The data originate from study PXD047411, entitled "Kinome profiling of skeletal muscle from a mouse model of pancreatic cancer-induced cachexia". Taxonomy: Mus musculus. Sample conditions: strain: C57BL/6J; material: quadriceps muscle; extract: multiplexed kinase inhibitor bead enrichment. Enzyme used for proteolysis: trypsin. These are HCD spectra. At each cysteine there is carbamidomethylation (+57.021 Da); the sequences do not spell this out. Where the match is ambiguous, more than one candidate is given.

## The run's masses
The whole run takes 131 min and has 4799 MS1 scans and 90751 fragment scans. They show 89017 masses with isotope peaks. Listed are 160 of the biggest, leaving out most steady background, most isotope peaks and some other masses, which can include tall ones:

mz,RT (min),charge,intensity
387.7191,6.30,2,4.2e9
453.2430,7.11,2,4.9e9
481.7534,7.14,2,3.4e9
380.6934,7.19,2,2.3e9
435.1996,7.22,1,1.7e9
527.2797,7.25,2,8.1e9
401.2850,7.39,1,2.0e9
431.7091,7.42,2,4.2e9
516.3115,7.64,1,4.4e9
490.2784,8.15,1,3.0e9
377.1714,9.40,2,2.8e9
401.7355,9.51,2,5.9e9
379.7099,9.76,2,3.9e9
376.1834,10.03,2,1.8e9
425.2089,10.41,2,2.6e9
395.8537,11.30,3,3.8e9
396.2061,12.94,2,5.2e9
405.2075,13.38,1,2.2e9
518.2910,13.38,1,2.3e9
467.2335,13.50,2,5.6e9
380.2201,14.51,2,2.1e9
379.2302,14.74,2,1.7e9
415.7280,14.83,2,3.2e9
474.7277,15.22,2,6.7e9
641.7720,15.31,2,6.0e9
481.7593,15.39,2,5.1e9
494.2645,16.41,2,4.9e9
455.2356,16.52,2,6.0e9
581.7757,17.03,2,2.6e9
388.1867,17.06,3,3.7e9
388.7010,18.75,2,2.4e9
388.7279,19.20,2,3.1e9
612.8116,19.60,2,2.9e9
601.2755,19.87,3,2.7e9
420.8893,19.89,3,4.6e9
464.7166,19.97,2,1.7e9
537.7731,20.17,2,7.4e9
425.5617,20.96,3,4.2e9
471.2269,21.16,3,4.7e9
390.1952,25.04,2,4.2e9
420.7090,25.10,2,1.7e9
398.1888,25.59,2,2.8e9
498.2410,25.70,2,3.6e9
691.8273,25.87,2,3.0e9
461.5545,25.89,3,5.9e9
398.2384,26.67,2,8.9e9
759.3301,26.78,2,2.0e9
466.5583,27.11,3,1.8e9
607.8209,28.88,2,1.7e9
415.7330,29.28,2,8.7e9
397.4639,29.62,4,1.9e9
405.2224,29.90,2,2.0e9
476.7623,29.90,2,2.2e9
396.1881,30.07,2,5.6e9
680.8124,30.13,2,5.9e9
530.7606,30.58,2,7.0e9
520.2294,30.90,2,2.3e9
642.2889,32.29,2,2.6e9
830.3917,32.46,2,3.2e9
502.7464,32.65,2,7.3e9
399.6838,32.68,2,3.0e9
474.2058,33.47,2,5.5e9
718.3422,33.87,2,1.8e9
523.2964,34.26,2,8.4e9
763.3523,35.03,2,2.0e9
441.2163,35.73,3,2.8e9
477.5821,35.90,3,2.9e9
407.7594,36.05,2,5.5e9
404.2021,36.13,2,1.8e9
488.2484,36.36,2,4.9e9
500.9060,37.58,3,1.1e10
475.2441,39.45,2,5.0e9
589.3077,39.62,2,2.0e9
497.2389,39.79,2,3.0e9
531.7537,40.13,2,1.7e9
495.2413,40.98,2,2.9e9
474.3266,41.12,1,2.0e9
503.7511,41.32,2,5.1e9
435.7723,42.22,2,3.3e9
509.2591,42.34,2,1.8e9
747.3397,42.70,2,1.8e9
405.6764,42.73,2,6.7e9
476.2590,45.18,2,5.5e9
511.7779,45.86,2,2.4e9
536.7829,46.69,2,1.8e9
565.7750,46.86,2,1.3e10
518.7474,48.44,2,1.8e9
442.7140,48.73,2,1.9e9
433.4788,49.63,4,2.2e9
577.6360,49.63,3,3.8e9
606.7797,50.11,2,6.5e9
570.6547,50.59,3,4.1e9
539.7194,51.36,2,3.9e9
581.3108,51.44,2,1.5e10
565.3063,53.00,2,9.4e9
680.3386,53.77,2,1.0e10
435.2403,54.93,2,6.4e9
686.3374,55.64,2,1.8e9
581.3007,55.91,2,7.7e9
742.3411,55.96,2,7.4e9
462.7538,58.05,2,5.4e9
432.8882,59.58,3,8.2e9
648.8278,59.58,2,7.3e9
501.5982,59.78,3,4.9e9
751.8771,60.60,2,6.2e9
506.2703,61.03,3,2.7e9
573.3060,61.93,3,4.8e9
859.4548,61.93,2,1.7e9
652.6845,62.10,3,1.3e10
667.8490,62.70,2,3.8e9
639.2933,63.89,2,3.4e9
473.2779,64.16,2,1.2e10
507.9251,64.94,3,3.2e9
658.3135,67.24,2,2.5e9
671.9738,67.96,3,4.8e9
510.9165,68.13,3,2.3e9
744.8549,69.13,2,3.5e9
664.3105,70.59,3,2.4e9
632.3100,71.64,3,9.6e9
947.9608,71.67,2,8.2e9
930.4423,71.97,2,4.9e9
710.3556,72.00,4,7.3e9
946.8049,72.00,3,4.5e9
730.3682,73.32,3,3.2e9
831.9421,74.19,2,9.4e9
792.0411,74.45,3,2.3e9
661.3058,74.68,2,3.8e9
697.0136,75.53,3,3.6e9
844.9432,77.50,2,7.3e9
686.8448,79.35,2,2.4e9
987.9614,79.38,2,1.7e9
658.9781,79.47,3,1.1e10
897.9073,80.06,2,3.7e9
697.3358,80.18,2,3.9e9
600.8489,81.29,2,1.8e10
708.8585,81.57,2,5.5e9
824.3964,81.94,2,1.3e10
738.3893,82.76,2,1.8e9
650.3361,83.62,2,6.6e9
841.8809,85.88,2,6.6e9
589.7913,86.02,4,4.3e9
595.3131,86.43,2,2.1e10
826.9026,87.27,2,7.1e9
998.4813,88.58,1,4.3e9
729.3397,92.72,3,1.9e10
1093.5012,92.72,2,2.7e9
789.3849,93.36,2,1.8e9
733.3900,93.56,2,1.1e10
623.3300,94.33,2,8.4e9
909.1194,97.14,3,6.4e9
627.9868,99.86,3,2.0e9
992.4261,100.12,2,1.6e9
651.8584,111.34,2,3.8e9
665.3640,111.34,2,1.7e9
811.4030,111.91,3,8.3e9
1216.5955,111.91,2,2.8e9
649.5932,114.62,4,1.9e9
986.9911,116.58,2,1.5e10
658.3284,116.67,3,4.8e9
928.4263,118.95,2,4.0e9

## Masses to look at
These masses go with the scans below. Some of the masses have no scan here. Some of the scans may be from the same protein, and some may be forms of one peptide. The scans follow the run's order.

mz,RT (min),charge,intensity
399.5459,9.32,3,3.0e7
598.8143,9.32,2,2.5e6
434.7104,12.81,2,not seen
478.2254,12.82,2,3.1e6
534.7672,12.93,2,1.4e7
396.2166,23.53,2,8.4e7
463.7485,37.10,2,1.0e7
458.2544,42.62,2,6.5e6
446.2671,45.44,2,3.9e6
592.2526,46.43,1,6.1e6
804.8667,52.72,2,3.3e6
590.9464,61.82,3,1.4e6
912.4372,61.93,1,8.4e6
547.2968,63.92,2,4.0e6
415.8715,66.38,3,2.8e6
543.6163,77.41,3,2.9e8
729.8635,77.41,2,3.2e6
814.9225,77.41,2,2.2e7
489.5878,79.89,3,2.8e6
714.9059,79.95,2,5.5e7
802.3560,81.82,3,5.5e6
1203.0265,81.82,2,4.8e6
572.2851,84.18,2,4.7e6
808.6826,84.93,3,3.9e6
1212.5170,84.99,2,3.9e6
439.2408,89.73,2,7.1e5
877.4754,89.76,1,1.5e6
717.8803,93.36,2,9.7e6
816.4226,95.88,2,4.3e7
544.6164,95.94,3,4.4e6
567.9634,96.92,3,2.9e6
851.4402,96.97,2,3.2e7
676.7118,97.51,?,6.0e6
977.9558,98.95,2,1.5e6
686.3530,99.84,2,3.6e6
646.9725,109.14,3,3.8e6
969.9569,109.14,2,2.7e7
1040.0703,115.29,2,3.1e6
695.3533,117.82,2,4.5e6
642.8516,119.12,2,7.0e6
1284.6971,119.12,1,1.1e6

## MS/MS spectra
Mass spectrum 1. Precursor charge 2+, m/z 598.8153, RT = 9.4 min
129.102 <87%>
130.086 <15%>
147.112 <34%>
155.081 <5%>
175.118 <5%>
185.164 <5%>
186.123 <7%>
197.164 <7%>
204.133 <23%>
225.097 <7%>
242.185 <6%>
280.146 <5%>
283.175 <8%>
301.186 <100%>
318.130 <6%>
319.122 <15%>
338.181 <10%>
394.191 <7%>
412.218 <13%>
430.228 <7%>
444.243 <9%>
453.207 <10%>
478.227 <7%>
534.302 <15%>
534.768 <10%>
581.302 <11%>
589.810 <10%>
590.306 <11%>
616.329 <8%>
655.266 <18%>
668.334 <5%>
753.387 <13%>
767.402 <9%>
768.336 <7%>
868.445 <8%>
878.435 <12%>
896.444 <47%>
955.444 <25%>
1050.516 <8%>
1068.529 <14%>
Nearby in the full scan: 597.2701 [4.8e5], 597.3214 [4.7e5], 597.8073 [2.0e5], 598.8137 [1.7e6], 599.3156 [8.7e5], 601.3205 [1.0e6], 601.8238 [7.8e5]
Proposed peptide: KLSDHSVEPGK (firm)
Annotation:
mz,ion
129.102,y1-H2O
130.086,y1-NH3
147.112,y1
155.081,int PG
186.123,y2-H2O
204.133,y2
225.097,int HS
242.185,b2
283.175,y3-H2O
301.186,y3
412.218,y4-H2O
430.228,y4
444.243,b4
453.207,int LSDH
478.227,y9++
534.768,y10++
581.302,b5
589.810,parent-H2O++
590.306,parent-NH3++
616.329,y6
668.334,b6
753.387,y7
767.402,b7
868.445,a8
878.435,b8-H2O
896.444,b8
955.444,y9
1050.516,b10
1068.529,y10

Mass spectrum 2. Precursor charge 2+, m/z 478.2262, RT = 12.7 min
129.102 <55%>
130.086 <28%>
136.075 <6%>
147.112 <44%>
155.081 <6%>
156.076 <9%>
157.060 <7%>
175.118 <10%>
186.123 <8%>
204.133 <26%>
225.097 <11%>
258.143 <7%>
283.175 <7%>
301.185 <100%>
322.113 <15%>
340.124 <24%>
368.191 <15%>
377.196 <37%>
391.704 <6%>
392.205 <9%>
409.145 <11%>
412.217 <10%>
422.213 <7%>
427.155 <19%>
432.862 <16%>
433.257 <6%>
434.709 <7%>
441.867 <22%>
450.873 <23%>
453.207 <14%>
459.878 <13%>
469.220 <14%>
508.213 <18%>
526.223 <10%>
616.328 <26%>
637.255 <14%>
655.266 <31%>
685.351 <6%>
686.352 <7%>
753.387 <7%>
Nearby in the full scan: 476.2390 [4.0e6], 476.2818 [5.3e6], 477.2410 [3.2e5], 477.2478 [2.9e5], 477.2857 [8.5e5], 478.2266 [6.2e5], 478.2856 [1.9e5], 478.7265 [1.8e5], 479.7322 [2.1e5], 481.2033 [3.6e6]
Against scan 1, the neutral mass is about 241.18 Da lighter. The peaks in common include that scan's y1, y2, y3, y6 and y7. Shifted by that mass: scan 1's b5 to 340.124 (b3 here), b6 to 427.155 (b4 here), b7 to 526.223 (b5 here), b8 to 655.266 (b6 here).
Proposed peptide: SDHSVEPGK (firm)
Annotation:
mz,ion
129.102,y1-H2O
130.086,y1-NH3
147.112,y1
155.081,int PG
186.123,y2-H2O
204.133,y2
225.097,int HS
283.175,y3-H2O
301.185,y3
322.113,b3-H2O
340.124,b3
368.191,y7-H2O++
377.196,y7++
409.145,b4-H2O
412.217,y4-H2O
427.155,b4
434.709,y8++
453.207,int HSVE
469.220,parent-H2O++
508.213,b5-H2O
526.223,b5
616.328,y6
637.255,b6-H2O
655.266,b6
753.387,y7

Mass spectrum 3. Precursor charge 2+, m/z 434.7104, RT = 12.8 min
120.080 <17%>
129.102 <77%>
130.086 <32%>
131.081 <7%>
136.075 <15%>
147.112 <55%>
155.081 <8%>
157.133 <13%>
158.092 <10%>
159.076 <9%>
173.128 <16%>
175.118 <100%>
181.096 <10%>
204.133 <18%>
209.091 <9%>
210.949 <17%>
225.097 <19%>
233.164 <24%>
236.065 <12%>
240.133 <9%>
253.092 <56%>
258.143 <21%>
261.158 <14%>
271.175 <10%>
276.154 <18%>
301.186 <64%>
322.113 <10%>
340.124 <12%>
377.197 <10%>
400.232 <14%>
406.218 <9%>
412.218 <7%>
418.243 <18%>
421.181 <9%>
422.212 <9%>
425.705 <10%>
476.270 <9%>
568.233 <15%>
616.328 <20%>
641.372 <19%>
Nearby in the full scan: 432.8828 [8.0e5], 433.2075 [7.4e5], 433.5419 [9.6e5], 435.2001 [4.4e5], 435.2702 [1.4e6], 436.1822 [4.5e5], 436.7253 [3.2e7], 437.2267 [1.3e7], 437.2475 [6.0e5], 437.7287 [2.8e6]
Against scan 2, the neutral mass is about 87.03 Da lighter. The peaks in common include scan 2's y1, y2, y3, y6 and y7++. Shifted by that mass: that scan's b3 to 253.092 (b2 here), b4 to 340.124 (b3 here), b6 to 568.233 (b5 here).
Proposed peptide: DHSVEPGK (firm)
Annotation:
mz,ion
129.102,y1-H2O
130.086,y1-NH3
147.112,y1
155.081,int PG
204.133,y2
225.097,a2
253.092,b2
301.186,y3
322.113,b3-H2O
340.124,b3
377.197,y7++
412.218,y4-H2O
421.181,b4-H2O
425.705,parent-H2O++
568.233,b5
616.328,y6

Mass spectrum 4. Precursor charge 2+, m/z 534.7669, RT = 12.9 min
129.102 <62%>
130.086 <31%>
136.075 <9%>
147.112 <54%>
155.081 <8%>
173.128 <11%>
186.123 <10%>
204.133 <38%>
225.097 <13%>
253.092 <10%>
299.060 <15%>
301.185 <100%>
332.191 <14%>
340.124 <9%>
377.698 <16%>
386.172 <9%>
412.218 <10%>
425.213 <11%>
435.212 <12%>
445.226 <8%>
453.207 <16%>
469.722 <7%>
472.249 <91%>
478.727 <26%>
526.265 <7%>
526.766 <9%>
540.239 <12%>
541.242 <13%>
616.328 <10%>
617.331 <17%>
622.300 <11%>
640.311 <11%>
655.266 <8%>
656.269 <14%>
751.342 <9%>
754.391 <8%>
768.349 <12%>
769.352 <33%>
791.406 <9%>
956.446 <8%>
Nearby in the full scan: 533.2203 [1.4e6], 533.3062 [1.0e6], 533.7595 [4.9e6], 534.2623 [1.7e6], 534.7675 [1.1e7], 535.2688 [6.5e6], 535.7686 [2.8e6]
Against scan 2, the neutral mass is about 113.08 Da heavier. Shared peaks include that scan's y1, y2, y3 and y6. Moved by the same mass: scan 2's b3 to 453.207 (b4 here), b4 to 540.239 (b5 here), b6 to 768.349 (b7 here).
Proposed peptide: LSDHSVEPGK (firm)
Annotation:
mz,ion
129.102,y1-H2O
130.086,y1-NH3
147.112,y1
173.128,a2
186.123,y2-H2O
204.133,y2
301.185,y3
340.124,int SDH
412.218,y4-H2O
425.213,a4
453.207,b4
540.239,b5
616.328,y6
768.349,b7

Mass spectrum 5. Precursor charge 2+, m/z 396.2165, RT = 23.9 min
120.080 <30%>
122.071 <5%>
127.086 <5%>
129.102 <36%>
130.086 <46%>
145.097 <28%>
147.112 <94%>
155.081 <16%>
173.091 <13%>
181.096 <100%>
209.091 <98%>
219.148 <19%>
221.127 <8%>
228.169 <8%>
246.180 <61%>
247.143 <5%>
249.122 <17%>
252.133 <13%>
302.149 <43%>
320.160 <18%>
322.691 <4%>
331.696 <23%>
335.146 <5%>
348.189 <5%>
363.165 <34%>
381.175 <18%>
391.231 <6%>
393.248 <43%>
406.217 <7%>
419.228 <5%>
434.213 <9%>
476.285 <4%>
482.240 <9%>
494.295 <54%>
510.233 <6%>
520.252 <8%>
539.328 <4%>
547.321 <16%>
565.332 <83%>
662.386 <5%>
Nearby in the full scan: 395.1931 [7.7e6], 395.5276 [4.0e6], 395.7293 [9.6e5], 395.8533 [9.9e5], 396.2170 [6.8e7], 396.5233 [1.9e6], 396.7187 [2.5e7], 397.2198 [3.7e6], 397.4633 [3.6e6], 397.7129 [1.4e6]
Proposed peptide: EPATFVK (firm)
Annotation:
mz,ion
120.080,immonium F
129.102,y1-H2O
130.086,y1-NH3
145.097,int AT-CO
147.112,y1
155.081,int AT-H2O
173.091,int AT
209.091,b2-H2O
219.148,int FV-CO
221.127,int TF-CO
228.169,y2-H2O
246.180,y2
247.143,int FV
249.122,int TF
302.149,int ATF-H2O
320.160,int ATF
322.691,y6-H2O++
331.696,y6++
348.189,int TFV
381.175,b4-H2O
393.248,y3
419.228,int ATFV
476.285,y4-H2O
494.295,y4
547.321,y5-H2O
565.332,y5
662.386,y6

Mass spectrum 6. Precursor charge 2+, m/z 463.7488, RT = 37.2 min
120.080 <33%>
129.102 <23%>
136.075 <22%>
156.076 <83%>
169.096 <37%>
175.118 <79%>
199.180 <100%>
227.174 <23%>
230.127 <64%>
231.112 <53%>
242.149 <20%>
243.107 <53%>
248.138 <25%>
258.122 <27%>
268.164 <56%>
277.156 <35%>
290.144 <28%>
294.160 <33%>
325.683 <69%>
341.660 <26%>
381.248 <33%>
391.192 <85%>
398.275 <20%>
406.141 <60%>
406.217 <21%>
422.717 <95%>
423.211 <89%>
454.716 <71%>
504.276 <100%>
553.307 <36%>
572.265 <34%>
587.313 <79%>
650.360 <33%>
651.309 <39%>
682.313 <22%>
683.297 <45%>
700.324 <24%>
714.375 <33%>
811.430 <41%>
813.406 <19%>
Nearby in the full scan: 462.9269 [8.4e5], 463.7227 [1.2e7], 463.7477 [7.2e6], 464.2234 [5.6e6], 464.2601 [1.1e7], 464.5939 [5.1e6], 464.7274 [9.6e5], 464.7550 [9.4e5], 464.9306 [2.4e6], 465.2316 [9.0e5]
Proposed peptide: ILQTDLSH (firm)
Annotation:
mz,ion
156.076,y1
199.180,a2
227.174,b2
243.107,y2
341.660,y6-H2O++
572.265,y5
682.313,y6-H2O
683.297,y6-NH3
700.324,y6
813.406,y7

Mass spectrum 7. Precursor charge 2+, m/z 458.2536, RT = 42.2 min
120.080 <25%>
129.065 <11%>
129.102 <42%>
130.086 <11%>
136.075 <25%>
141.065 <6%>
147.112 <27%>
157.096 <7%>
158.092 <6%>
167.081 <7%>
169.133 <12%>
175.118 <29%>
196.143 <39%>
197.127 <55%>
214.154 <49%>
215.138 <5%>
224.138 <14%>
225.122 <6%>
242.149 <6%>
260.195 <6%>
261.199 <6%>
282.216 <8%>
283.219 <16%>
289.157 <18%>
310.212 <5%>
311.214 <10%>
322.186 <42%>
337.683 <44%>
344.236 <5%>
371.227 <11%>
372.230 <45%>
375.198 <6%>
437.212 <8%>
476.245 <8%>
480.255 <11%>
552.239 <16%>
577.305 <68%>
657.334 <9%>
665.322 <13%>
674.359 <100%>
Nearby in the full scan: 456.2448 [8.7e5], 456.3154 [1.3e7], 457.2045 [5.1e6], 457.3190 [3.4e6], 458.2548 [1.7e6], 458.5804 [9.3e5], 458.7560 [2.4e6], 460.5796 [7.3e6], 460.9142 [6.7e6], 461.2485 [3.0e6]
Proposed peptide: QLPPSFAR (firm)
Annotation:
mz,ion
120.080,immonium F
158.092,y1-NH3
175.118,y1
214.154,a2
224.138,b2-H2O
225.122,b2-NH3
242.149,b2
289.157,y5++
337.683,y6++
480.255,y4
577.305,y5
657.334,y6-NH3
674.359,y6

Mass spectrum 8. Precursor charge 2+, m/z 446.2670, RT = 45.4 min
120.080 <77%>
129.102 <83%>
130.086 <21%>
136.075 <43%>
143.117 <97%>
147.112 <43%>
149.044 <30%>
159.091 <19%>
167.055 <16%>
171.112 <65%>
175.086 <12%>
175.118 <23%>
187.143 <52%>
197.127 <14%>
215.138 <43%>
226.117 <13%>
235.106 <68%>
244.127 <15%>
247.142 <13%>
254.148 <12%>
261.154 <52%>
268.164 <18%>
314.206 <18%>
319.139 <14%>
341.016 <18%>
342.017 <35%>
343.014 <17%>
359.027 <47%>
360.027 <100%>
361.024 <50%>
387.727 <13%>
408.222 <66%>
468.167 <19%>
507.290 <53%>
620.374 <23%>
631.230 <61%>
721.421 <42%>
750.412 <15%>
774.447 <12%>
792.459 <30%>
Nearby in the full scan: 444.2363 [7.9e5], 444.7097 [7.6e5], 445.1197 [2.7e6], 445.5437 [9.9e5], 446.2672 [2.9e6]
Proposed peptide: VATLVFNK (firm)
Annotation:
mz,ion
120.080,immonium F
129.102,y1-H2O
130.086,y1-NH3
143.117,a2
147.112,y1
171.112,b2
187.143,int TL-CO
197.127,int TL-H2O
215.138,int TL
244.127,y2-NH3
247.142,int VF
254.148,y4++
261.154,y2
314.206,int TLV
387.727,y7-H2O++
408.222,y3
507.290,y4
620.374,y5
721.421,y6
774.447,y7-H2O
792.459,y7

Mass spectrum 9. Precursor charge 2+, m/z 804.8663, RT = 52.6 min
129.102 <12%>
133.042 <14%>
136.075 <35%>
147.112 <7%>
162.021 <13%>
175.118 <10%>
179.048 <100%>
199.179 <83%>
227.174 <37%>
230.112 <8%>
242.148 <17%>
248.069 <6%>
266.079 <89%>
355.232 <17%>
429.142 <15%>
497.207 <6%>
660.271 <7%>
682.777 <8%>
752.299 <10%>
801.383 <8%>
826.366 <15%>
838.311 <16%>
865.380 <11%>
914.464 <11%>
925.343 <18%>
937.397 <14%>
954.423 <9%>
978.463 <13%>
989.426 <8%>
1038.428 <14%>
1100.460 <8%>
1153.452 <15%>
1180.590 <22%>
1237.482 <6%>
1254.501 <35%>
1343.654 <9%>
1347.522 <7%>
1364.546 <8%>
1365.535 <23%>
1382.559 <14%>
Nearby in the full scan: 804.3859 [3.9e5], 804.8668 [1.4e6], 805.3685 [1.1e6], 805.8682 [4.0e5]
Compared with scan 6, this peptide measures about 682.24 Da heavier. Shared peaks include scan 6's b2. Moved by the same mass: that scan's y1 to 838.311 (y7 here), y2 to 925.343 (y8 here), y5 to 1254.501 (y11 here), y6 to 1382.559 (y12 here).
Proposed peptide: ILQTDLSHSGQYSC (firm)
Annotation:
mz,ion
133.042,immonium C(cam)
136.075,immonium Y
179.048,y1
199.179,a2
227.174,b2
230.112,int QT
242.148,int LQ
248.069,y2-H2O
266.079,y2
355.232,b3
429.142,y3
682.777,y12-H2O++
838.311,y7
925.343,y8
1038.428,y9
1153.452,y10
1180.590,b11
1237.482,y11-NH3
1254.501,y11
1343.654,b12
1364.546,y12-H2O
1365.535,y12-NH3
1382.559,y12

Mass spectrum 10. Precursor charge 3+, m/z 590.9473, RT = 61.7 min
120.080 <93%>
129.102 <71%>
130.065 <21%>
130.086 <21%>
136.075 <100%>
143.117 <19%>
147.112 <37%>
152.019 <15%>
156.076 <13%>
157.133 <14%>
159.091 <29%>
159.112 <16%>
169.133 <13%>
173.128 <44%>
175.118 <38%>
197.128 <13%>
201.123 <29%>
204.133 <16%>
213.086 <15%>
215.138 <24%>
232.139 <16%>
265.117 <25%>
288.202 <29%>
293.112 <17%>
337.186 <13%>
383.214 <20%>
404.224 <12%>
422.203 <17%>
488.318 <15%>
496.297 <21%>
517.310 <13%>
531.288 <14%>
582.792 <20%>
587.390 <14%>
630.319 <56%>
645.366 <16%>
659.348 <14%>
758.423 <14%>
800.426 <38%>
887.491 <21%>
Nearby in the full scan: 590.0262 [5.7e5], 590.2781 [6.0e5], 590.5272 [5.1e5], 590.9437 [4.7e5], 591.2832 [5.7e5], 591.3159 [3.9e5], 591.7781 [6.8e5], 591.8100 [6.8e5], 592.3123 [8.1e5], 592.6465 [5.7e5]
Proposed peptide: EDAGTYTFQVQNNVGK (good)
Annotation:
mz,ion
120.080,immonium F
129.102,y1-H2O
130.086,y1-NH3
136.075,immonium Y
147.112,y1
204.133,y2
531.288,y5
659.348,y6
758.423,y7

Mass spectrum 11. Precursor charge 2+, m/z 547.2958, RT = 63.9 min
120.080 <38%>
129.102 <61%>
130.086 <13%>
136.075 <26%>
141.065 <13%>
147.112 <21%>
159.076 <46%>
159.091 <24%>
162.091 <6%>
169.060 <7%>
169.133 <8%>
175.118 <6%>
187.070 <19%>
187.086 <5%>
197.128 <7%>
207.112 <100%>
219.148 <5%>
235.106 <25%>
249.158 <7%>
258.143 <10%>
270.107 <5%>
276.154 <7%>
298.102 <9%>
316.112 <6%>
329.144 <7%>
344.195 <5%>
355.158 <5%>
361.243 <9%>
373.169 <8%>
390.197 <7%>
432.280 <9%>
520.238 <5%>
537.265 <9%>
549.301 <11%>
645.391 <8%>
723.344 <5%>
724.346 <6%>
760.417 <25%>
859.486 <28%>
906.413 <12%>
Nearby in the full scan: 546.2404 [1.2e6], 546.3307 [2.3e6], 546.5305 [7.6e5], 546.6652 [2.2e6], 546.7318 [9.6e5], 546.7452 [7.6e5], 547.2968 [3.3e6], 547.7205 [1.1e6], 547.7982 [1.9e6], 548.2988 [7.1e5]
Proposed peptide: SFVDNVATLK (firm)
Annotation:
mz,ion
120.080,immonium F
129.102,y1-H2O
130.086,y1-NH3
147.112,y1
207.112,a2
235.106,b2
329.144,int VDN
361.243,y3
432.280,y4
645.391,y6
760.417,y7
859.486,y8

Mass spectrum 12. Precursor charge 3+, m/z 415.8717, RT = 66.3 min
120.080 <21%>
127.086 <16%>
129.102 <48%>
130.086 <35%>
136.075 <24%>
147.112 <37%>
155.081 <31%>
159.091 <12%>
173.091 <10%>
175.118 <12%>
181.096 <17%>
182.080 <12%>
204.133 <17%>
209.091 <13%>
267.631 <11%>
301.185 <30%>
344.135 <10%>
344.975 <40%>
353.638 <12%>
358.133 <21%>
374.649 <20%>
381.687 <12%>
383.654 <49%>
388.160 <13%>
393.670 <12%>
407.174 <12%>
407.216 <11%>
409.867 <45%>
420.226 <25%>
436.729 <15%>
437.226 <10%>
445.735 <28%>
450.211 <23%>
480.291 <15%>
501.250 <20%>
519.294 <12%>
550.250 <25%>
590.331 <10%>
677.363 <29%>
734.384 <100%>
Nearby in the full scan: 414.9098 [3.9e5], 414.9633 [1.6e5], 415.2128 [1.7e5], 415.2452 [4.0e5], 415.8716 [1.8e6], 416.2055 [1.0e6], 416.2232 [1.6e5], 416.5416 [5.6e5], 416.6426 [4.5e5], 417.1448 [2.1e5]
Proposed peptide: EPEPLEVLPGK and a calcium ion in place of two protons (+37.947 Da), position not fixed by the fragments (speculative)
Annotation:
mz,ion
129.102,y1-H2O
130.086,y1-NH3
147.112,y1
204.133,y2
209.091,b2-H2O
301.185,y3
409.867,parent-H2O+++
436.729,y8-H2O++
437.226,y8-NH3++
445.735,y8++
501.250,y9-H2O++

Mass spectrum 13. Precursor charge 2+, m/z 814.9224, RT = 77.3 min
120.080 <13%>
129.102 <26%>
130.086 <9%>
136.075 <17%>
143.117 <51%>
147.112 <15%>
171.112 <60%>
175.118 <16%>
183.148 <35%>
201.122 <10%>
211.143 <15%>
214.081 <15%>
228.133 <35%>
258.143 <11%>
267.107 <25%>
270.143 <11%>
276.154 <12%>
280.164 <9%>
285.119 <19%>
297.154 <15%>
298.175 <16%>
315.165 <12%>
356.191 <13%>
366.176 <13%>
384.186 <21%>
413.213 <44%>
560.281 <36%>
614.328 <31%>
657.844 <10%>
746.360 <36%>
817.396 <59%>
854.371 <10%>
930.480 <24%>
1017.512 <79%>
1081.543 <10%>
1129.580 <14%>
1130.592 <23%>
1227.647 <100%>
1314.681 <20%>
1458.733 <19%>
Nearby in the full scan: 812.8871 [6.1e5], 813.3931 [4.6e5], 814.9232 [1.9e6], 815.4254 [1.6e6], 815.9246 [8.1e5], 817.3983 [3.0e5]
Proposed peptide: VAGSSPISIAWFHEK (firm)
Annotation:
mz,ion
120.080,immonium F
129.102,y1-H2O
130.086,y1-NH3
143.117,a2
147.112,y1
171.112,b2
183.148,int PI-CO
201.122,int IS
211.143,int PI
228.133,b3
258.143,y2-H2O
267.107,int HE
276.154,y2
280.164,int SPI-H2O
297.154,b4-H2O
298.175,int SPI
315.165,b4
384.186,b5-H2O
413.213,y3
560.281,y4
614.328,y10++
657.844,y11++
746.360,y5
817.396,y6
930.480,y7
1017.512,y8
1130.592,y9
1227.647,y10
1314.681,y11
1458.733,y13

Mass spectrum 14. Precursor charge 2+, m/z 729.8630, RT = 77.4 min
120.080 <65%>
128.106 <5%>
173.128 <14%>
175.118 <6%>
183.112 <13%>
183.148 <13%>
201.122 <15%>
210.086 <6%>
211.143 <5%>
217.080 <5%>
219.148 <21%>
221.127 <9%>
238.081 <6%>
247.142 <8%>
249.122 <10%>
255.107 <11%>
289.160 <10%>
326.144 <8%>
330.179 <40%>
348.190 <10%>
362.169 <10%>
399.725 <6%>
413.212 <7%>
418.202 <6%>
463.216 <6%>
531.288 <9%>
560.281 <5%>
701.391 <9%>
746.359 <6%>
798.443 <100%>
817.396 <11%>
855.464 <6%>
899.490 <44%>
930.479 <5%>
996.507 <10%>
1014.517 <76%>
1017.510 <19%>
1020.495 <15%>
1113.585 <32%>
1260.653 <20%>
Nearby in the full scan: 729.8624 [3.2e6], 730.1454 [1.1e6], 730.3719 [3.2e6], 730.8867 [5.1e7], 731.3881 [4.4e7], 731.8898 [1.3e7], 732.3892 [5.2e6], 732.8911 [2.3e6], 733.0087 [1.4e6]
Compared with scan 13, this peptide measures about 170.12 Da lighter. The two peak together, so the shorter may have broken off the longer in the ion source. Shared peaks include that scan's y3, y4, y5, y6, y7 and y8.
Proposed peptide: GSSPISIAWFHEK (good)
Annotation:
mz,ion
120.080,immonium F
413.212,y3
560.281,y4
746.359,y5
817.396,y6
930.479,y7
1017.510,y8

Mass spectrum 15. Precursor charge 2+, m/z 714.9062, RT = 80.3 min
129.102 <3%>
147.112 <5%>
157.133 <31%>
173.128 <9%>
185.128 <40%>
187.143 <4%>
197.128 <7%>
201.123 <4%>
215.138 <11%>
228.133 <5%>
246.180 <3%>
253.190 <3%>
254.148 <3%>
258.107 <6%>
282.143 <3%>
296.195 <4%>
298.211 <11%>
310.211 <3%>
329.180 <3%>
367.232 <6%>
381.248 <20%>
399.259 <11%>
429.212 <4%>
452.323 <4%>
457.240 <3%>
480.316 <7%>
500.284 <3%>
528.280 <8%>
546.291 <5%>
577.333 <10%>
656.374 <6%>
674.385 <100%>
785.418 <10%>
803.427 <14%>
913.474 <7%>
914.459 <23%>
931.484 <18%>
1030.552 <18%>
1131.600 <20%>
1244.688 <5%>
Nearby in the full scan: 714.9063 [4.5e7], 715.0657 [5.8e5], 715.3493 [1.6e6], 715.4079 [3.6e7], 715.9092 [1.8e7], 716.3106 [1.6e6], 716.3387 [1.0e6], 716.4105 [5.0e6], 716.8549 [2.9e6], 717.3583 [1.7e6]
Proposed peptide: ALLTVQEPPSFVK (firm)
Annotation:
mz,ion
129.102,y1-H2O
147.112,y1
157.133,a2
173.128,int TV-CO
185.128,b2
187.143,int LT-CO
197.128,int LT-H2O
201.123,int TV
215.138,int LT
228.133,int VQ
246.180,y2
258.107,int QE
282.143,int PPS
298.211,b3
329.180,y6-NH3++
381.248,b4-H2O
399.259,b4
429.212,int PPSF
457.240,y8-H2O++
480.316,b5-H2O
528.280,int PPSFV
577.333,y5
656.374,y6-H2O
674.385,y6
785.418,y7-H2O
803.427,y7
913.474,y8-H2O
914.459,y8-NH3
931.484,y8
1030.552,y9
1131.600,y10
1244.688,y11

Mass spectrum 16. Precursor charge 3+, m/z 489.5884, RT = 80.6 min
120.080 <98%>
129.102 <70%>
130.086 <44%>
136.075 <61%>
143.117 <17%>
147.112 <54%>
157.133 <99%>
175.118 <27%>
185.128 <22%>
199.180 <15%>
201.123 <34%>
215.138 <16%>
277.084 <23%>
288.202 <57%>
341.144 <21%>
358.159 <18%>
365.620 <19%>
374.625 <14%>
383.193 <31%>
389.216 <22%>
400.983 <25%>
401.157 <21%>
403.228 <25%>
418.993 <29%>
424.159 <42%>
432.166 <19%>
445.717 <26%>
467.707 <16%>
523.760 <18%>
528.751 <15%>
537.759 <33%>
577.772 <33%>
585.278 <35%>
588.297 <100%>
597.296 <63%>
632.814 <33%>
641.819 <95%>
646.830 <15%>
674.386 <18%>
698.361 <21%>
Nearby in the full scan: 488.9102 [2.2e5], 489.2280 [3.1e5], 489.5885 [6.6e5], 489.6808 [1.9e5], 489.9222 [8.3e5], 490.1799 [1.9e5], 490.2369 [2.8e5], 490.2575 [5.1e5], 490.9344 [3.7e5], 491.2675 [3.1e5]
Proposed peptide: ALLTVQEPPSFVK and a calcium ion in place of two protons (+37.947 Da), position not fixed by the fragments (tentative)
Annotation:
mz,ion
120.080,immonium F
129.102,y1-H2O
130.086,y1-NH3
147.112,y1
157.133,a2
185.128,b2
585.278,y10++
632.814,y11-H2O++
641.819,y11++
674.386,y6
698.361,y12++

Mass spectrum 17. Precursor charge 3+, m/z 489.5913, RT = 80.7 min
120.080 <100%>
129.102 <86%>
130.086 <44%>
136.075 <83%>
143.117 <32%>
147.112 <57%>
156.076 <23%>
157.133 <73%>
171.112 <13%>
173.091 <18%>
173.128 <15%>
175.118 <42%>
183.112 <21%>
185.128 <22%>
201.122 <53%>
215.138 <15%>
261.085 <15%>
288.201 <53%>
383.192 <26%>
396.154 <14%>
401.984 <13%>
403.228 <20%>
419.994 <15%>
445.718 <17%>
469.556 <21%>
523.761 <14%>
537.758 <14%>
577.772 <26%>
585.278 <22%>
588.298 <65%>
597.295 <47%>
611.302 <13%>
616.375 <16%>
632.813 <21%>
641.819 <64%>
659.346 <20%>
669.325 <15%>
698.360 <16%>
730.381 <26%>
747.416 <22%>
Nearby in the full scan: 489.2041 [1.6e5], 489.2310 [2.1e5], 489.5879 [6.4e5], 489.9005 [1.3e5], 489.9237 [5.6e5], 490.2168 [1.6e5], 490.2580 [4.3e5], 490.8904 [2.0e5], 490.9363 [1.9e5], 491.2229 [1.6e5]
Proposed peptide: ALLTVQEPPSFVK plus a potassium ion in place of a proton (+37.956 Da), site not determined (speculative)
Annotation:
mz,ion
120.080,immonium F
129.102,y1-H2O
130.086,y1-NH3
147.112,y1
157.133,a2
185.128,b2
585.278,y10++
632.813,y11-H2O++
641.819,y11++
698.360,y12++

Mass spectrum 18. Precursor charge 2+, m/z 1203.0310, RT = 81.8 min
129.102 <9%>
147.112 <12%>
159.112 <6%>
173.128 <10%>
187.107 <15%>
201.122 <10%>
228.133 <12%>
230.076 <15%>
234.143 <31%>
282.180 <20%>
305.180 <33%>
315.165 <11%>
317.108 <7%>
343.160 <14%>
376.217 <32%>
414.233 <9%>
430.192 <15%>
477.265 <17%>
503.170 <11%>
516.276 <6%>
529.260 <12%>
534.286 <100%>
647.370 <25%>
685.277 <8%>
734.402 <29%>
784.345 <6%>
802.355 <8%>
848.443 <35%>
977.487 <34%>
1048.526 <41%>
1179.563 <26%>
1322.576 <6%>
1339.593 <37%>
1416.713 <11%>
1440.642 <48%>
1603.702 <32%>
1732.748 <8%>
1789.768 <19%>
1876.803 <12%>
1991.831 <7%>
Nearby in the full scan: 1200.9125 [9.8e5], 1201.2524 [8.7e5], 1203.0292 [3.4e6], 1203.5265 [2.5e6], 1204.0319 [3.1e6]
Proposed peptide: VSINDSGEYTCMAENSIGTAASK (firm)
Annotation:
mz,ion
129.102,y1-H2O
147.112,y1
159.112,a2
173.128,int SI-CO
187.107,b2
201.122,int SI
228.133,int IN
230.076,int ND
234.143,y2
282.180,b3-H2O
305.180,y3
315.165,int SIN
317.108,int NDS
343.160,int IND
376.217,y4
414.233,b4
430.192,int SIND
477.265,y5
516.276,y6-H2O
529.260,b5
534.286,y6
647.370,y7
734.402,y8
784.345,b8-H2O
802.355,b8
848.443,y9
977.487,y10
1048.526,y11
1179.563,y12
1322.576,y13-NH3
1339.593,y13
1440.642,y14
1603.702,y15
1732.748,y16
1789.768,y17
1876.803,y18
1991.831,y19

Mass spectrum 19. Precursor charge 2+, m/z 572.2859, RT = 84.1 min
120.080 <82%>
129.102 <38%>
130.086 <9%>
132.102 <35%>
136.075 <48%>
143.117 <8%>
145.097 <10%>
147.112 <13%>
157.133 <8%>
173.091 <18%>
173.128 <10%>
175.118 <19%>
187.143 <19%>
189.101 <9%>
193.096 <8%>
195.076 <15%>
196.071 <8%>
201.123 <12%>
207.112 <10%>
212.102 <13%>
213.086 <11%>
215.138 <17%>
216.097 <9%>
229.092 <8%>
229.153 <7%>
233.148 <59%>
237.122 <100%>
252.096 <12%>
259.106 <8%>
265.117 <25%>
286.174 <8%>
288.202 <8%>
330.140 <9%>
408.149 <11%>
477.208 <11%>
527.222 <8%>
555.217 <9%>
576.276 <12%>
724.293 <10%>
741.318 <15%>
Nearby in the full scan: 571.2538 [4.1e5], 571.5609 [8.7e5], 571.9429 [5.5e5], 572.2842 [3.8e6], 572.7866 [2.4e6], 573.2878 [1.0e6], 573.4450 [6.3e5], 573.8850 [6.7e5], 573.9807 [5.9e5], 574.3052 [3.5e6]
Proposed peptide: TYFTNNVATL (fair)
Annotation:
mz,ion
120.080,immonium F
132.102,y1
136.075,immonium Y
145.097,int AT-CO
173.091,int AT
215.138,y2-H2O
216.097,int TN
229.092,int NN
233.148,y2
237.122,a2
265.117,b2
286.174,y3-H2O
330.140,int TNN
477.208,int FTNN
724.293,b6-NH3
741.318,b6

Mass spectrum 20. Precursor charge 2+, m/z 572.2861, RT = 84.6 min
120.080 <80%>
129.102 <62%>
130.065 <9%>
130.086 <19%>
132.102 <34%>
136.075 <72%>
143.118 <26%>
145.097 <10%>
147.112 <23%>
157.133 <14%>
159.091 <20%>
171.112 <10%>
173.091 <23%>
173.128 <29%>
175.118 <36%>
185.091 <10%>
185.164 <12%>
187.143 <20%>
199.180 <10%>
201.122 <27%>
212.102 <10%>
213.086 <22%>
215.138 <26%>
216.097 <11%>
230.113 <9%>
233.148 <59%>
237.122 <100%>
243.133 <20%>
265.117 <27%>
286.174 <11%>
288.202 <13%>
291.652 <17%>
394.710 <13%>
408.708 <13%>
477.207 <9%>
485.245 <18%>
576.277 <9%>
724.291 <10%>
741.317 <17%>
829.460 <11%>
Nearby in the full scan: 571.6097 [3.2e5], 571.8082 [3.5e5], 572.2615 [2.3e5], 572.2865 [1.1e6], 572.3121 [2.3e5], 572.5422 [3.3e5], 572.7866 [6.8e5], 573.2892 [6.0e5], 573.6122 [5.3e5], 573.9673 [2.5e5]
Proposed peptide: TYFTNNVATL (fair)
Annotation:
mz,ion
120.080,immonium F
132.102,y1
136.075,immonium Y
143.118,int VA-CO
145.097,int AT-CO
171.112,int VA
173.091,int AT
215.138,y2-H2O
216.097,int TN
233.148,y2
237.122,a2
265.117,b2
286.174,y3-H2O
477.207,int FTNN
724.291,b6-NH3
741.317,b6

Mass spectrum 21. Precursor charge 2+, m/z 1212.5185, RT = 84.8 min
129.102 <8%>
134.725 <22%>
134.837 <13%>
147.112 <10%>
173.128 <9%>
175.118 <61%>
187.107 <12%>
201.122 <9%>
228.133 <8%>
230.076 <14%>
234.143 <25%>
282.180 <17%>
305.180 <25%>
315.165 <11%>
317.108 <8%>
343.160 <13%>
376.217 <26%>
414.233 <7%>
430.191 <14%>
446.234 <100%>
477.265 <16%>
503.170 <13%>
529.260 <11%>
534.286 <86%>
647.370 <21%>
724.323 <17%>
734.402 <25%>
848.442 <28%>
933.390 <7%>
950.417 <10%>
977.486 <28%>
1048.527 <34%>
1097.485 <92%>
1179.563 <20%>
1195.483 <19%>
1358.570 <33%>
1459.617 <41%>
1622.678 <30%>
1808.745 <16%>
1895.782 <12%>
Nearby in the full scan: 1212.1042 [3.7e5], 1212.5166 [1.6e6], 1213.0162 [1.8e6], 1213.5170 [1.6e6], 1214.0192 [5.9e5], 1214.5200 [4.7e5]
Proposed peptide: VSINDSGEYTCM[Oxidation]AENSIGTAASK via the M+3 peak (good)
Annotation:
mz,ion
129.102,y1-H2O
147.112,y1
187.107,b2
234.143,y2
282.180,b3-H2O
305.180,y3
315.165,int SIN
317.108,int NDS
343.160,int IND
376.217,y4
414.233,b4
430.191,int SIND
477.265,y5
529.260,b5
534.286,y6
647.370,y7
734.402,y8
848.442,y9
977.486,y10
1048.527,y11

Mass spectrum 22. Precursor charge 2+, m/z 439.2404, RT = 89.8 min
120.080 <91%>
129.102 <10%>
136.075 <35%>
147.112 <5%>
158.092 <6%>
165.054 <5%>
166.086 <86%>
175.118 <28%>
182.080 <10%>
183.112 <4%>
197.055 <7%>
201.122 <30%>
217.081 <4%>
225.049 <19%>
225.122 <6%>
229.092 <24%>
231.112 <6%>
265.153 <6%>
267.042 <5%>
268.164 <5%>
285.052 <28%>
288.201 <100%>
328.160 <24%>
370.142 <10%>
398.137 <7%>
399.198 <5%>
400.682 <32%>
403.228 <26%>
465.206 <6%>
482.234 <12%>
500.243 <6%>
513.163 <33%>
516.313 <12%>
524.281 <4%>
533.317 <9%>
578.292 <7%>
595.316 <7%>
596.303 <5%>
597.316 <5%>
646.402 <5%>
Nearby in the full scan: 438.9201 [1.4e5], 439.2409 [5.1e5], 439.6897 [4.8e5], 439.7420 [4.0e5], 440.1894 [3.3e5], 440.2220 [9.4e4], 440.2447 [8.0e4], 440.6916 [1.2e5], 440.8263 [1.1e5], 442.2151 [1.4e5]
Proposed peptide: NNVATLVF (firm)
Annotation:
mz,ion
120.080,immonium F
166.086,y1
229.092,b2
265.153,y2
328.160,b3
399.198,b4
482.234,b5-H2O
500.243,b5
595.316,b6-H2O
596.303,b6-NH3

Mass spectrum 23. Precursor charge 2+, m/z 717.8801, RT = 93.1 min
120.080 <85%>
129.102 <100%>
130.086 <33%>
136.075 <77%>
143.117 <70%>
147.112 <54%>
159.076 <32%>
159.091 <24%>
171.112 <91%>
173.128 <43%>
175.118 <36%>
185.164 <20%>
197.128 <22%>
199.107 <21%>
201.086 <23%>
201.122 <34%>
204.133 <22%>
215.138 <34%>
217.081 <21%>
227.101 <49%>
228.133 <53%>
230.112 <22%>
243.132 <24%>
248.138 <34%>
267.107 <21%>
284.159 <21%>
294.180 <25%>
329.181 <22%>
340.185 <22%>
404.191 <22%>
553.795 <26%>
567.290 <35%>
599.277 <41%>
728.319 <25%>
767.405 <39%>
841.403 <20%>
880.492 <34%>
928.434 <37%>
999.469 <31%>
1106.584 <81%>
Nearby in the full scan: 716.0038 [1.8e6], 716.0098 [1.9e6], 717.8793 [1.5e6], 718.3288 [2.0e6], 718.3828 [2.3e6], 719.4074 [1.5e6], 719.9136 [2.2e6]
Proposed peptide: VAGTPEITVSWFK (firm)
Annotation:
mz,ion
120.080,immonium F
129.102,y1-H2O
130.086,y1-NH3
143.117,a2
147.112,y1
159.076,int GT
159.091,immonium W
171.112,b2
173.128,int TV-CO
197.128,int IT-H2O
199.107,int TP
201.122,int TV
215.138,int IT
227.101,int PE
228.133,b3
230.112,int AGT
243.132,int EI
294.180,y2
329.181,b4
340.185,int PEI
553.795,y9++
567.290,y4
767.405,y6
880.492,y7
1106.584,y9

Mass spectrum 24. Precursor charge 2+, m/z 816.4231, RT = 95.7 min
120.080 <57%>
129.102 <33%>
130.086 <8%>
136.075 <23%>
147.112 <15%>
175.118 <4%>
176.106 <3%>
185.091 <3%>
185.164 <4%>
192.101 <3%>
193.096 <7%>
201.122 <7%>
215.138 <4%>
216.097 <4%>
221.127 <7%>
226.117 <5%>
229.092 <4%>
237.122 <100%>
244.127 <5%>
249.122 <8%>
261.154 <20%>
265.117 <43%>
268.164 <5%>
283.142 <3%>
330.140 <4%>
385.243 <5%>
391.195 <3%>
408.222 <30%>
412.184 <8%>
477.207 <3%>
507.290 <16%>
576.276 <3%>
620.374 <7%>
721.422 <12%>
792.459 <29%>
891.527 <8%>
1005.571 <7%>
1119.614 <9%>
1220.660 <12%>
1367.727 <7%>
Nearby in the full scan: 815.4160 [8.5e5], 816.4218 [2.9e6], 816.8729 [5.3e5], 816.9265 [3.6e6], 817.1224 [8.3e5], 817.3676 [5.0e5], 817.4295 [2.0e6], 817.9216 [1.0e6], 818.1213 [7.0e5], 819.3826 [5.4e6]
Relative to scan 8, this peptide measures about 740.31 Da heavier. Shared peaks include scan 8's y1, y2, y3, y4, y5, y6 and y7.
Proposed peptide: TYFTNNVATLVFNK (firm)
Annotation:
mz,ion
120.080,immonium F
129.102,y1-H2O
130.086,y1-NH3
136.075,immonium Y
147.112,y1
215.138,int TL
216.097,int TN
221.127,int FT-CO
229.092,int NN
237.122,a2
244.127,y2-NH3
249.122,int FT
261.154,y2
265.117,b2
330.140,int TNN
385.243,int VATL
391.195,y3-NH3
408.222,y3
412.184,b3
477.207,int FTNN
507.290,y4
620.374,y5
721.422,y6
792.459,y7
891.527,y8
1005.571,y9
1119.614,y10
1220.660,y11
1367.727,y12

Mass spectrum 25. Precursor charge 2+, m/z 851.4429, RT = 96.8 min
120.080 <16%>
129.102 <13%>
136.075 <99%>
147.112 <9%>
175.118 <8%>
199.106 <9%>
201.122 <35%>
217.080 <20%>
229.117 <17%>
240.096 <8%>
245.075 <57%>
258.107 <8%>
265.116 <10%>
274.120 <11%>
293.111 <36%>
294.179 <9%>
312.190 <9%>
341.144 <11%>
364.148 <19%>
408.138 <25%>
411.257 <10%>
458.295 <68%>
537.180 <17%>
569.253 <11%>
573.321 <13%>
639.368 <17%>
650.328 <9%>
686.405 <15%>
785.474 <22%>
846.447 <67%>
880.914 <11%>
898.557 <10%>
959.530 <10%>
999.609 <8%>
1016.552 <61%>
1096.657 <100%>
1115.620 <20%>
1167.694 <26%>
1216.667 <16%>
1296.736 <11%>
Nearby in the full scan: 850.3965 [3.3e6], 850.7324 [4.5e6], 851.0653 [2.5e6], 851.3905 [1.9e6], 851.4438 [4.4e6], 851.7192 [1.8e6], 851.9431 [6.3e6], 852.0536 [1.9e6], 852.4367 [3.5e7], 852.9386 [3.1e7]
Proposed peptide: DIEQTVGLPVTLTCR (firm)
Annotation:
mz,ion
175.118,y1
201.122,a2
229.117,b2
411.257,int LPVT
569.253,b5-H2O
650.328,y5
846.447,y7
959.530,y8
1016.552,y9
1115.620,y10
1216.667,y11
Probable second peptide in the scan: DEYEAPTIVLDPTIK (2+), giving y1 147.112, b2 245.075, b3 408.138, y4 458.295, b4 537.180, y5 573.321, y6 686.405, y7 785.474, y8 898.557, y9 999.609, y10 1096.657, y11 1167.694, y12 1296.736

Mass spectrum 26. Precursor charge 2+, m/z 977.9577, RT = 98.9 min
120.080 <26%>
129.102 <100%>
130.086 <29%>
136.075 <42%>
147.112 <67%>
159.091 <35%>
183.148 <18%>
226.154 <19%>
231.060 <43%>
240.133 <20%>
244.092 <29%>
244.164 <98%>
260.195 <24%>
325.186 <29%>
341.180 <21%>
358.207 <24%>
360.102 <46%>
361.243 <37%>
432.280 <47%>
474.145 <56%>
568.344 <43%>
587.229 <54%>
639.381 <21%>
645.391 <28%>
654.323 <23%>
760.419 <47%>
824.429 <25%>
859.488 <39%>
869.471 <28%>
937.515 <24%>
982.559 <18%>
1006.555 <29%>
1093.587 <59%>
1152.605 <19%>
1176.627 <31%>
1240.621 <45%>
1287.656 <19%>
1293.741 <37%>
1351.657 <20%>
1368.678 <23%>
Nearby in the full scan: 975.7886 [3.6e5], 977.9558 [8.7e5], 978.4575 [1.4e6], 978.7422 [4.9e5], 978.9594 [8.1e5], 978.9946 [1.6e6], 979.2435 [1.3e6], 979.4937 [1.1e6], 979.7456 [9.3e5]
Compared with scan 11, this peptide measures about 861.32 Da heavier. Recurring here: that scan's y1, y3, y4, y6, y7 and y8.
Proposed peptide: DDENLQM[Oxidation]SFVDNVATLK (firm)
Annotation:
mz,ion
120.080,immonium F
129.102,y1-H2O
130.086,y1-NH3
147.112,y1
231.060,b2
244.092,int EN
260.195,y2
360.102,b3
361.243,y3
432.280,y4
474.145,b4
587.229,b5
645.391,y6
760.419,y7
859.488,y8
1006.555,y9
1093.587,y10
1176.627,y11-CH4SO
1240.621,y11
1351.657,y12-NH3
1368.678,y12

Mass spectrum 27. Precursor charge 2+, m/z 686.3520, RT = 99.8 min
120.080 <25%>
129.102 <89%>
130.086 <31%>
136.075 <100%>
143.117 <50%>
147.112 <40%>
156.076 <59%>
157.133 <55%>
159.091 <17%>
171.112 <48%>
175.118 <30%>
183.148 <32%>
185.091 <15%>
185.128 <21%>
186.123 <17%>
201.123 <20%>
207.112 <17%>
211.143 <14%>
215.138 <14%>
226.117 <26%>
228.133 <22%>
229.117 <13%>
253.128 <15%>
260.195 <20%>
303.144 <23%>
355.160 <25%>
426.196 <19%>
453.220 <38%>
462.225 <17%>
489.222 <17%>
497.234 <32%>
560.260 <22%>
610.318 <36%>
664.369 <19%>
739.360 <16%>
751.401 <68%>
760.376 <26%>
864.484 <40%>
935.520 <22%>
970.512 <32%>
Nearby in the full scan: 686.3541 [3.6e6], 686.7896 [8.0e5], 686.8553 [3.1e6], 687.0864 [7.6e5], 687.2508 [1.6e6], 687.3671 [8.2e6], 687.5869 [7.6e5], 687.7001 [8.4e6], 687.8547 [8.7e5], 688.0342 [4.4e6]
Compared with scan 13, the neutral mass is about 257.14 Da lighter. Shared peaks include that scan's b2 and b3. Shifted by that mass: that scan's y3 to 156.076 (y1 here), y4 to 303.144 (y2 here), y5 to 489.222 (y3 here), y6 to 560.260 (y4 here), y8 to 760.376 (y6 here).
Proposed peptide: VAGSSPISIAWFH (firm)
Annotation:
mz,ion
120.080,immonium F
143.117,a2
156.076,y1
159.091,immonium W
171.112,b2
228.133,b3
303.144,y2
489.222,y3
560.260,y4
760.376,y6
970.512,y8

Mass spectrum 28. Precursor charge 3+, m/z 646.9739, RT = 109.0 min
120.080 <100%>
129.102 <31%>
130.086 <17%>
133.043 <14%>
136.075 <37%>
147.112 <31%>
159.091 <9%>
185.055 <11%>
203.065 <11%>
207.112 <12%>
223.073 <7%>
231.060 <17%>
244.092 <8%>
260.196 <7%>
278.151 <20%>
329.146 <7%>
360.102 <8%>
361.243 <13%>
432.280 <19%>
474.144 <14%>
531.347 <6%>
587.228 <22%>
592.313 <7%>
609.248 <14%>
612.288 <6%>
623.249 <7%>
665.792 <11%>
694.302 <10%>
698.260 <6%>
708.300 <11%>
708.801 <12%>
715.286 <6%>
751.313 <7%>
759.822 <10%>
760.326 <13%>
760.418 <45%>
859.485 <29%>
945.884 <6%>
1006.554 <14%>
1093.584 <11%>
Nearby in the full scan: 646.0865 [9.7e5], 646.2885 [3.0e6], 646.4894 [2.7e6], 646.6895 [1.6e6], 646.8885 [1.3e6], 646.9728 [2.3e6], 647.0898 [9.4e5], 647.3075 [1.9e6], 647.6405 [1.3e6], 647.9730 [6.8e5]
Relative to scan 26, this peptide measures about 16.00 Da lighter. The peaks in common include that scan's y1, y2, y3, y4, y7, y8, y9 and y10.
Proposed peptide: DDENLQMSFVDNVATLK (firm)
Annotation:
mz,ion
120.080,immonium F
129.102,y1-H2O
130.086,y1-NH3
147.112,y1
203.065,a2
231.060,b2
244.092,int EN
260.196,y2
329.146,int VDN
360.102,b3
361.243,y3
432.280,y4
474.144,b4
531.347,y5
587.228,b5
698.260,b6-NH3
715.286,b6
760.418,y7
859.485,y8
1006.554,y9
1093.584,y10

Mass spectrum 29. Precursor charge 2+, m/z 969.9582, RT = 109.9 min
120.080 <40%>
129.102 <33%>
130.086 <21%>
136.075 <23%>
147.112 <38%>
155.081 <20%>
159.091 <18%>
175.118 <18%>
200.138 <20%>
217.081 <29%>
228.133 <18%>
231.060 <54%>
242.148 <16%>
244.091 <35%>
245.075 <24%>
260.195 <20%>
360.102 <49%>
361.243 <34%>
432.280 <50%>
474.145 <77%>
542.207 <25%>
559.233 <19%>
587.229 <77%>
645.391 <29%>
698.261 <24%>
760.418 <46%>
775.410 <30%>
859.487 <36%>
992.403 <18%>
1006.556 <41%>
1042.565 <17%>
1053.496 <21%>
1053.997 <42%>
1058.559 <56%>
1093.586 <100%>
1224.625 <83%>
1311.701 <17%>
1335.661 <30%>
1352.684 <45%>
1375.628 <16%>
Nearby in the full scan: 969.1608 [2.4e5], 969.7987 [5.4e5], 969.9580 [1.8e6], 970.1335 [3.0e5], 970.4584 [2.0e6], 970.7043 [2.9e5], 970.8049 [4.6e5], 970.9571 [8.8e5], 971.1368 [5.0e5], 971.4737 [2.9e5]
The same neutral mass as scan 28, in a different charge state. Recurring here: that scan's y1, y2, y3, y4, y7, y8, y9 and y10.
Proposed peptide: DDENLQMSFVDNVATLK (firm)
Annotation:
mz,ion
120.080,immonium F
129.102,y1-H2O
130.086,y1-NH3
147.112,y1
200.138,int NL-CO
217.081,int DE-CO
228.133,int NL
231.060,b2
242.148,int LQ
244.091,int EN
245.075,int DE
260.195,y2
360.102,b3
361.243,y3
432.280,y4
474.145,b4
559.233,a5
587.229,b5
645.391,y6
698.261,b6-NH3
760.418,y7
859.487,y8
1006.556,y9
1093.586,y10
1224.625,y11
1335.661,y12-NH3
1352.684,y12

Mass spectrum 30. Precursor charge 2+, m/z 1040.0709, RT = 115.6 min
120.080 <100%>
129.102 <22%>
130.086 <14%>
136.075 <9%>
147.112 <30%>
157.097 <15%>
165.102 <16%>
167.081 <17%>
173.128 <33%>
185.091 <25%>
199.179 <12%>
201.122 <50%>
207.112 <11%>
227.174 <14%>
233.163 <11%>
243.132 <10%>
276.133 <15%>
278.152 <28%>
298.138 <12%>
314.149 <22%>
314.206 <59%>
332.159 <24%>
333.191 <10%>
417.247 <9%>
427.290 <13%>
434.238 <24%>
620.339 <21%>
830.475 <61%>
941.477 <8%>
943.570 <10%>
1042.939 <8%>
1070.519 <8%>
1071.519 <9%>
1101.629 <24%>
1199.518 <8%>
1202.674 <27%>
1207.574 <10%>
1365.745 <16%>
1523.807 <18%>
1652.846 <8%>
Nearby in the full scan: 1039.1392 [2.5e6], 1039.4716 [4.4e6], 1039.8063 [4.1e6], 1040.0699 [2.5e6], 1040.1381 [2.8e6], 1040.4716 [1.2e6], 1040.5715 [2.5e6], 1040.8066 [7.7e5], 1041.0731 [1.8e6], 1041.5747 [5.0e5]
Proposed peptide: SIILEGTYTGTLPISVTWK (firm)
Annotation:
mz,ion
129.102,y1-H2O
130.086,y1-NH3
136.075,immonium Y
147.112,y1
173.128,a2
199.179,int II-CO
201.122,b2
227.174,int II
243.132,int LE
314.206,b3
333.191,y2
427.290,b4
434.238,y3
620.339,y5
830.475,y7
1101.629,y10
1202.674,y11
1365.745,y12
1523.807,y14
1652.846,y15

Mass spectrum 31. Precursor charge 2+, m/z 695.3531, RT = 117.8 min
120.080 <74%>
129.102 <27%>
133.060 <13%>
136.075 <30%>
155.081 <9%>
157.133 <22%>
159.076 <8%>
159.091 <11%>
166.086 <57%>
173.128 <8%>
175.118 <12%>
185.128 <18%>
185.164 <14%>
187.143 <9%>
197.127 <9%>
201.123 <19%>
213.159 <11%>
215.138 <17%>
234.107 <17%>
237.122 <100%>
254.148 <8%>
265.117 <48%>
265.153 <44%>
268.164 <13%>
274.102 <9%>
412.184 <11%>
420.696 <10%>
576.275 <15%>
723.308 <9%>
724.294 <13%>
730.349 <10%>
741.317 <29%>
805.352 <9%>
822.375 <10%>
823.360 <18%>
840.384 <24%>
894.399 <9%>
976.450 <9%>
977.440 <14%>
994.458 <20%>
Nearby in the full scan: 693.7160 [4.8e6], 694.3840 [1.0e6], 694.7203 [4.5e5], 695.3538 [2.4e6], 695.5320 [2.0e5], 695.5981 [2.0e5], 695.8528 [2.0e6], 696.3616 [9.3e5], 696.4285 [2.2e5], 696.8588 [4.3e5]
Compared with scan 24, the neutral mass is about 242.14 Da lighter. Shared peaks include that scan's b2 and b3. Moved by the same mass: that scan's y3 to 166.086 (y1 here), y4 to 265.153 (y2 here).
Proposed peptide: TYFTNNVATLVF (firm)
Annotation:
mz,ion
120.080,immonium F
136.075,immonium Y
166.086,y1
185.164,int LV-CO
187.143,int TL-CO
197.127,int TL-H2O
213.159,int LV
215.138,int TL
237.122,a2
265.117,b2
265.153,y2
412.184,b3
723.308,b6-H2O
724.294,b6-NH3
741.317,b6
822.375,b7-H2O
823.360,b7-NH3
840.384,b7
894.399,b8-NH3
994.458,b9-H2O

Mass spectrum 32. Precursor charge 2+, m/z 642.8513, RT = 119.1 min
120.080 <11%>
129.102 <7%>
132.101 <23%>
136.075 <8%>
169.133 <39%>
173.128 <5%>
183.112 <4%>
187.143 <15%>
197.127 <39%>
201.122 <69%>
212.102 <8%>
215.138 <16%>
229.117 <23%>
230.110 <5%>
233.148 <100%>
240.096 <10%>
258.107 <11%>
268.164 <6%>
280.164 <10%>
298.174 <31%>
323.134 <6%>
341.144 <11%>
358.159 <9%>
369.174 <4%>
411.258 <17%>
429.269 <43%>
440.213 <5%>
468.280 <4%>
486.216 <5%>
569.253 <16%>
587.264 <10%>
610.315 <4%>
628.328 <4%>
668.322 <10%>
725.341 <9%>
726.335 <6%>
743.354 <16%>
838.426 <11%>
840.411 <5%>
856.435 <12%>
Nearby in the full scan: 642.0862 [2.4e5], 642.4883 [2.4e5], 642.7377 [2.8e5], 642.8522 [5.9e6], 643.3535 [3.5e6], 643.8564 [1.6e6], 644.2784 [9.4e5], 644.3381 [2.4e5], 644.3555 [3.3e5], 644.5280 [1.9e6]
Against scan 25, this peptide measures about 417.18 Da lighter. Shared peaks include scan 25's b2. Moved by the same mass: that scan's y5 to 233.148 (y2 here), y7 to 429.269 (y4 here).
Proposed peptide: DIEQTVGLPVTL (firm)
Annotation:
mz,ion
132.101,y1
169.133,int PV-CO
197.127,int PV
201.122,a2
212.102,int QT-H2O
215.138,y2-H2O
229.117,b2
230.110,int QT
233.148,y2
240.096,int EQ-H2O
258.107,int EQ
268.164,int GLP
280.164,int PVT-H2O
298.174,int PVT
358.159,b3
411.258,y4-H2O
429.269,y4
486.216,b4
569.253,b5-H2O
587.264,b5
668.322,b6-H2O
725.341,b7-H2O
743.354,b7
838.426,b8-H2O
856.435,b8

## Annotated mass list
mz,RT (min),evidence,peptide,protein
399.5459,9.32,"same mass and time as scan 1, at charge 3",KLSDHSVEPGK,Ttn
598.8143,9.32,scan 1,KLSDHSVEPGK,Ttn
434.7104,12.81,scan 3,DHSVEPGK,Ttn
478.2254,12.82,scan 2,SDHSVEPGK,Ttn
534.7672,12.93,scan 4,LSDHSVEPGK,Ttn
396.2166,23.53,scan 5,EPATFVK,Ttn
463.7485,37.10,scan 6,ILQTDLSH,Ttn
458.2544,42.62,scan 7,QLPPSFAR,Ttn
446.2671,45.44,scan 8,VATLVFNK,Ttn
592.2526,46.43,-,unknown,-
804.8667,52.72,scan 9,ILQTDLSHSGQYSC,Ttn
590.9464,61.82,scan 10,EDAGTYTFQVQNNVGK,Ttn
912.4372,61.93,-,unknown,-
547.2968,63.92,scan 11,SFVDNVATLK,Ttn
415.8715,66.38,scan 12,"EPEPLEVLPGK and a calcium ion in place of two protons (+37.947 Da), position not fixed by the fragments (only a guess)","Ttn, if the peptide is right"
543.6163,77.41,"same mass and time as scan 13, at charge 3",VAGSSPISIAWFHEK,Ttn
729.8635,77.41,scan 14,GSSPISIAWFHEK,Ttn
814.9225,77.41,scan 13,VAGSSPISIAWFHEK,Ttn
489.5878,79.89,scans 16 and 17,"ALLTVQEPPSFVK, carrying a calcium ion in place of two protons (+37.947 Da) at an undetermined site (only a guess)","Ttn, if the peptide is right"
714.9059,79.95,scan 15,ALLTVQEPPSFVK,Ttn
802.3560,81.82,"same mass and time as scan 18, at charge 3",VSINDSGEYTCMAENSIGTAASK,Ttn
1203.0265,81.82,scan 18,VSINDSGEYTCMAENSIGTAASK,Ttn
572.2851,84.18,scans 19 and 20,TYFTNNVATL (uncertain),"Ttn, if the peptide is right"
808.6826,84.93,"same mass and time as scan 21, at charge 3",VSINDSGEYTCM[Oxidation]AENSIGTAASK via the M+3 peak,Ttn
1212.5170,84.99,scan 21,VSINDSGEYTCM[Oxidation]AENSIGTAASK via the M+3 peak,Ttn
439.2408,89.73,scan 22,NNVATLVF,Ttn
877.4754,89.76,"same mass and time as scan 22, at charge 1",NNVATLVF,Ttn
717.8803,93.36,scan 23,VAGTPEITVSWFK,Ttn
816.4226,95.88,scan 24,TYFTNNVATLVFNK,Ttn
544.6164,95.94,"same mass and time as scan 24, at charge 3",TYFTNNVATLVFNK,Ttn
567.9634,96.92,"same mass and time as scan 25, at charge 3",DIEQTVGLPVTLTCR,Ttn
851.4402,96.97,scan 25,DIEQTVGLPVTLTCR,Ttn
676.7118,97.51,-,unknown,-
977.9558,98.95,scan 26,DDENLQM[Oxidation]SFVDNVATLK,Ttn
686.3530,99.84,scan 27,VAGSSPISIAWFH,Ttn
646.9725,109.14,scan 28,DDENLQMSFVDNVATLK,Ttn
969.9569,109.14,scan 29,DDENLQMSFVDNVATLK,Ttn
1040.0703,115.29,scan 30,SIILEGTYTGTLPISVTWK,Ttn
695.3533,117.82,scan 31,TYFTNNVATLVF,Ttn
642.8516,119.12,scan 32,DIEQTVGLPVTL,Ttn
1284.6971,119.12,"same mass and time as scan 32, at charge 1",DIEQTVGLPVTL,Ttn

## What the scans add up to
- Scans 1, 2, 3, 4, 5, 6, 7, 8, 9, 10, 11, 13, 14, 15, 18, 21, 22, 23, 24, 25, 26, 27, 28, 29, 30, 31 and 32: 24 peptides of Titin (Ttn, A2ASS6). These scans cover residues 6657-6672, 6711-6725, 6773-6785, 6872-6908, 6990-7002, 7015-7051, 7060-7067, 7071-7085 and 7105-7135 of its 35213 residues. Scans 12, 16, 17, 19 and 20 may belong here too.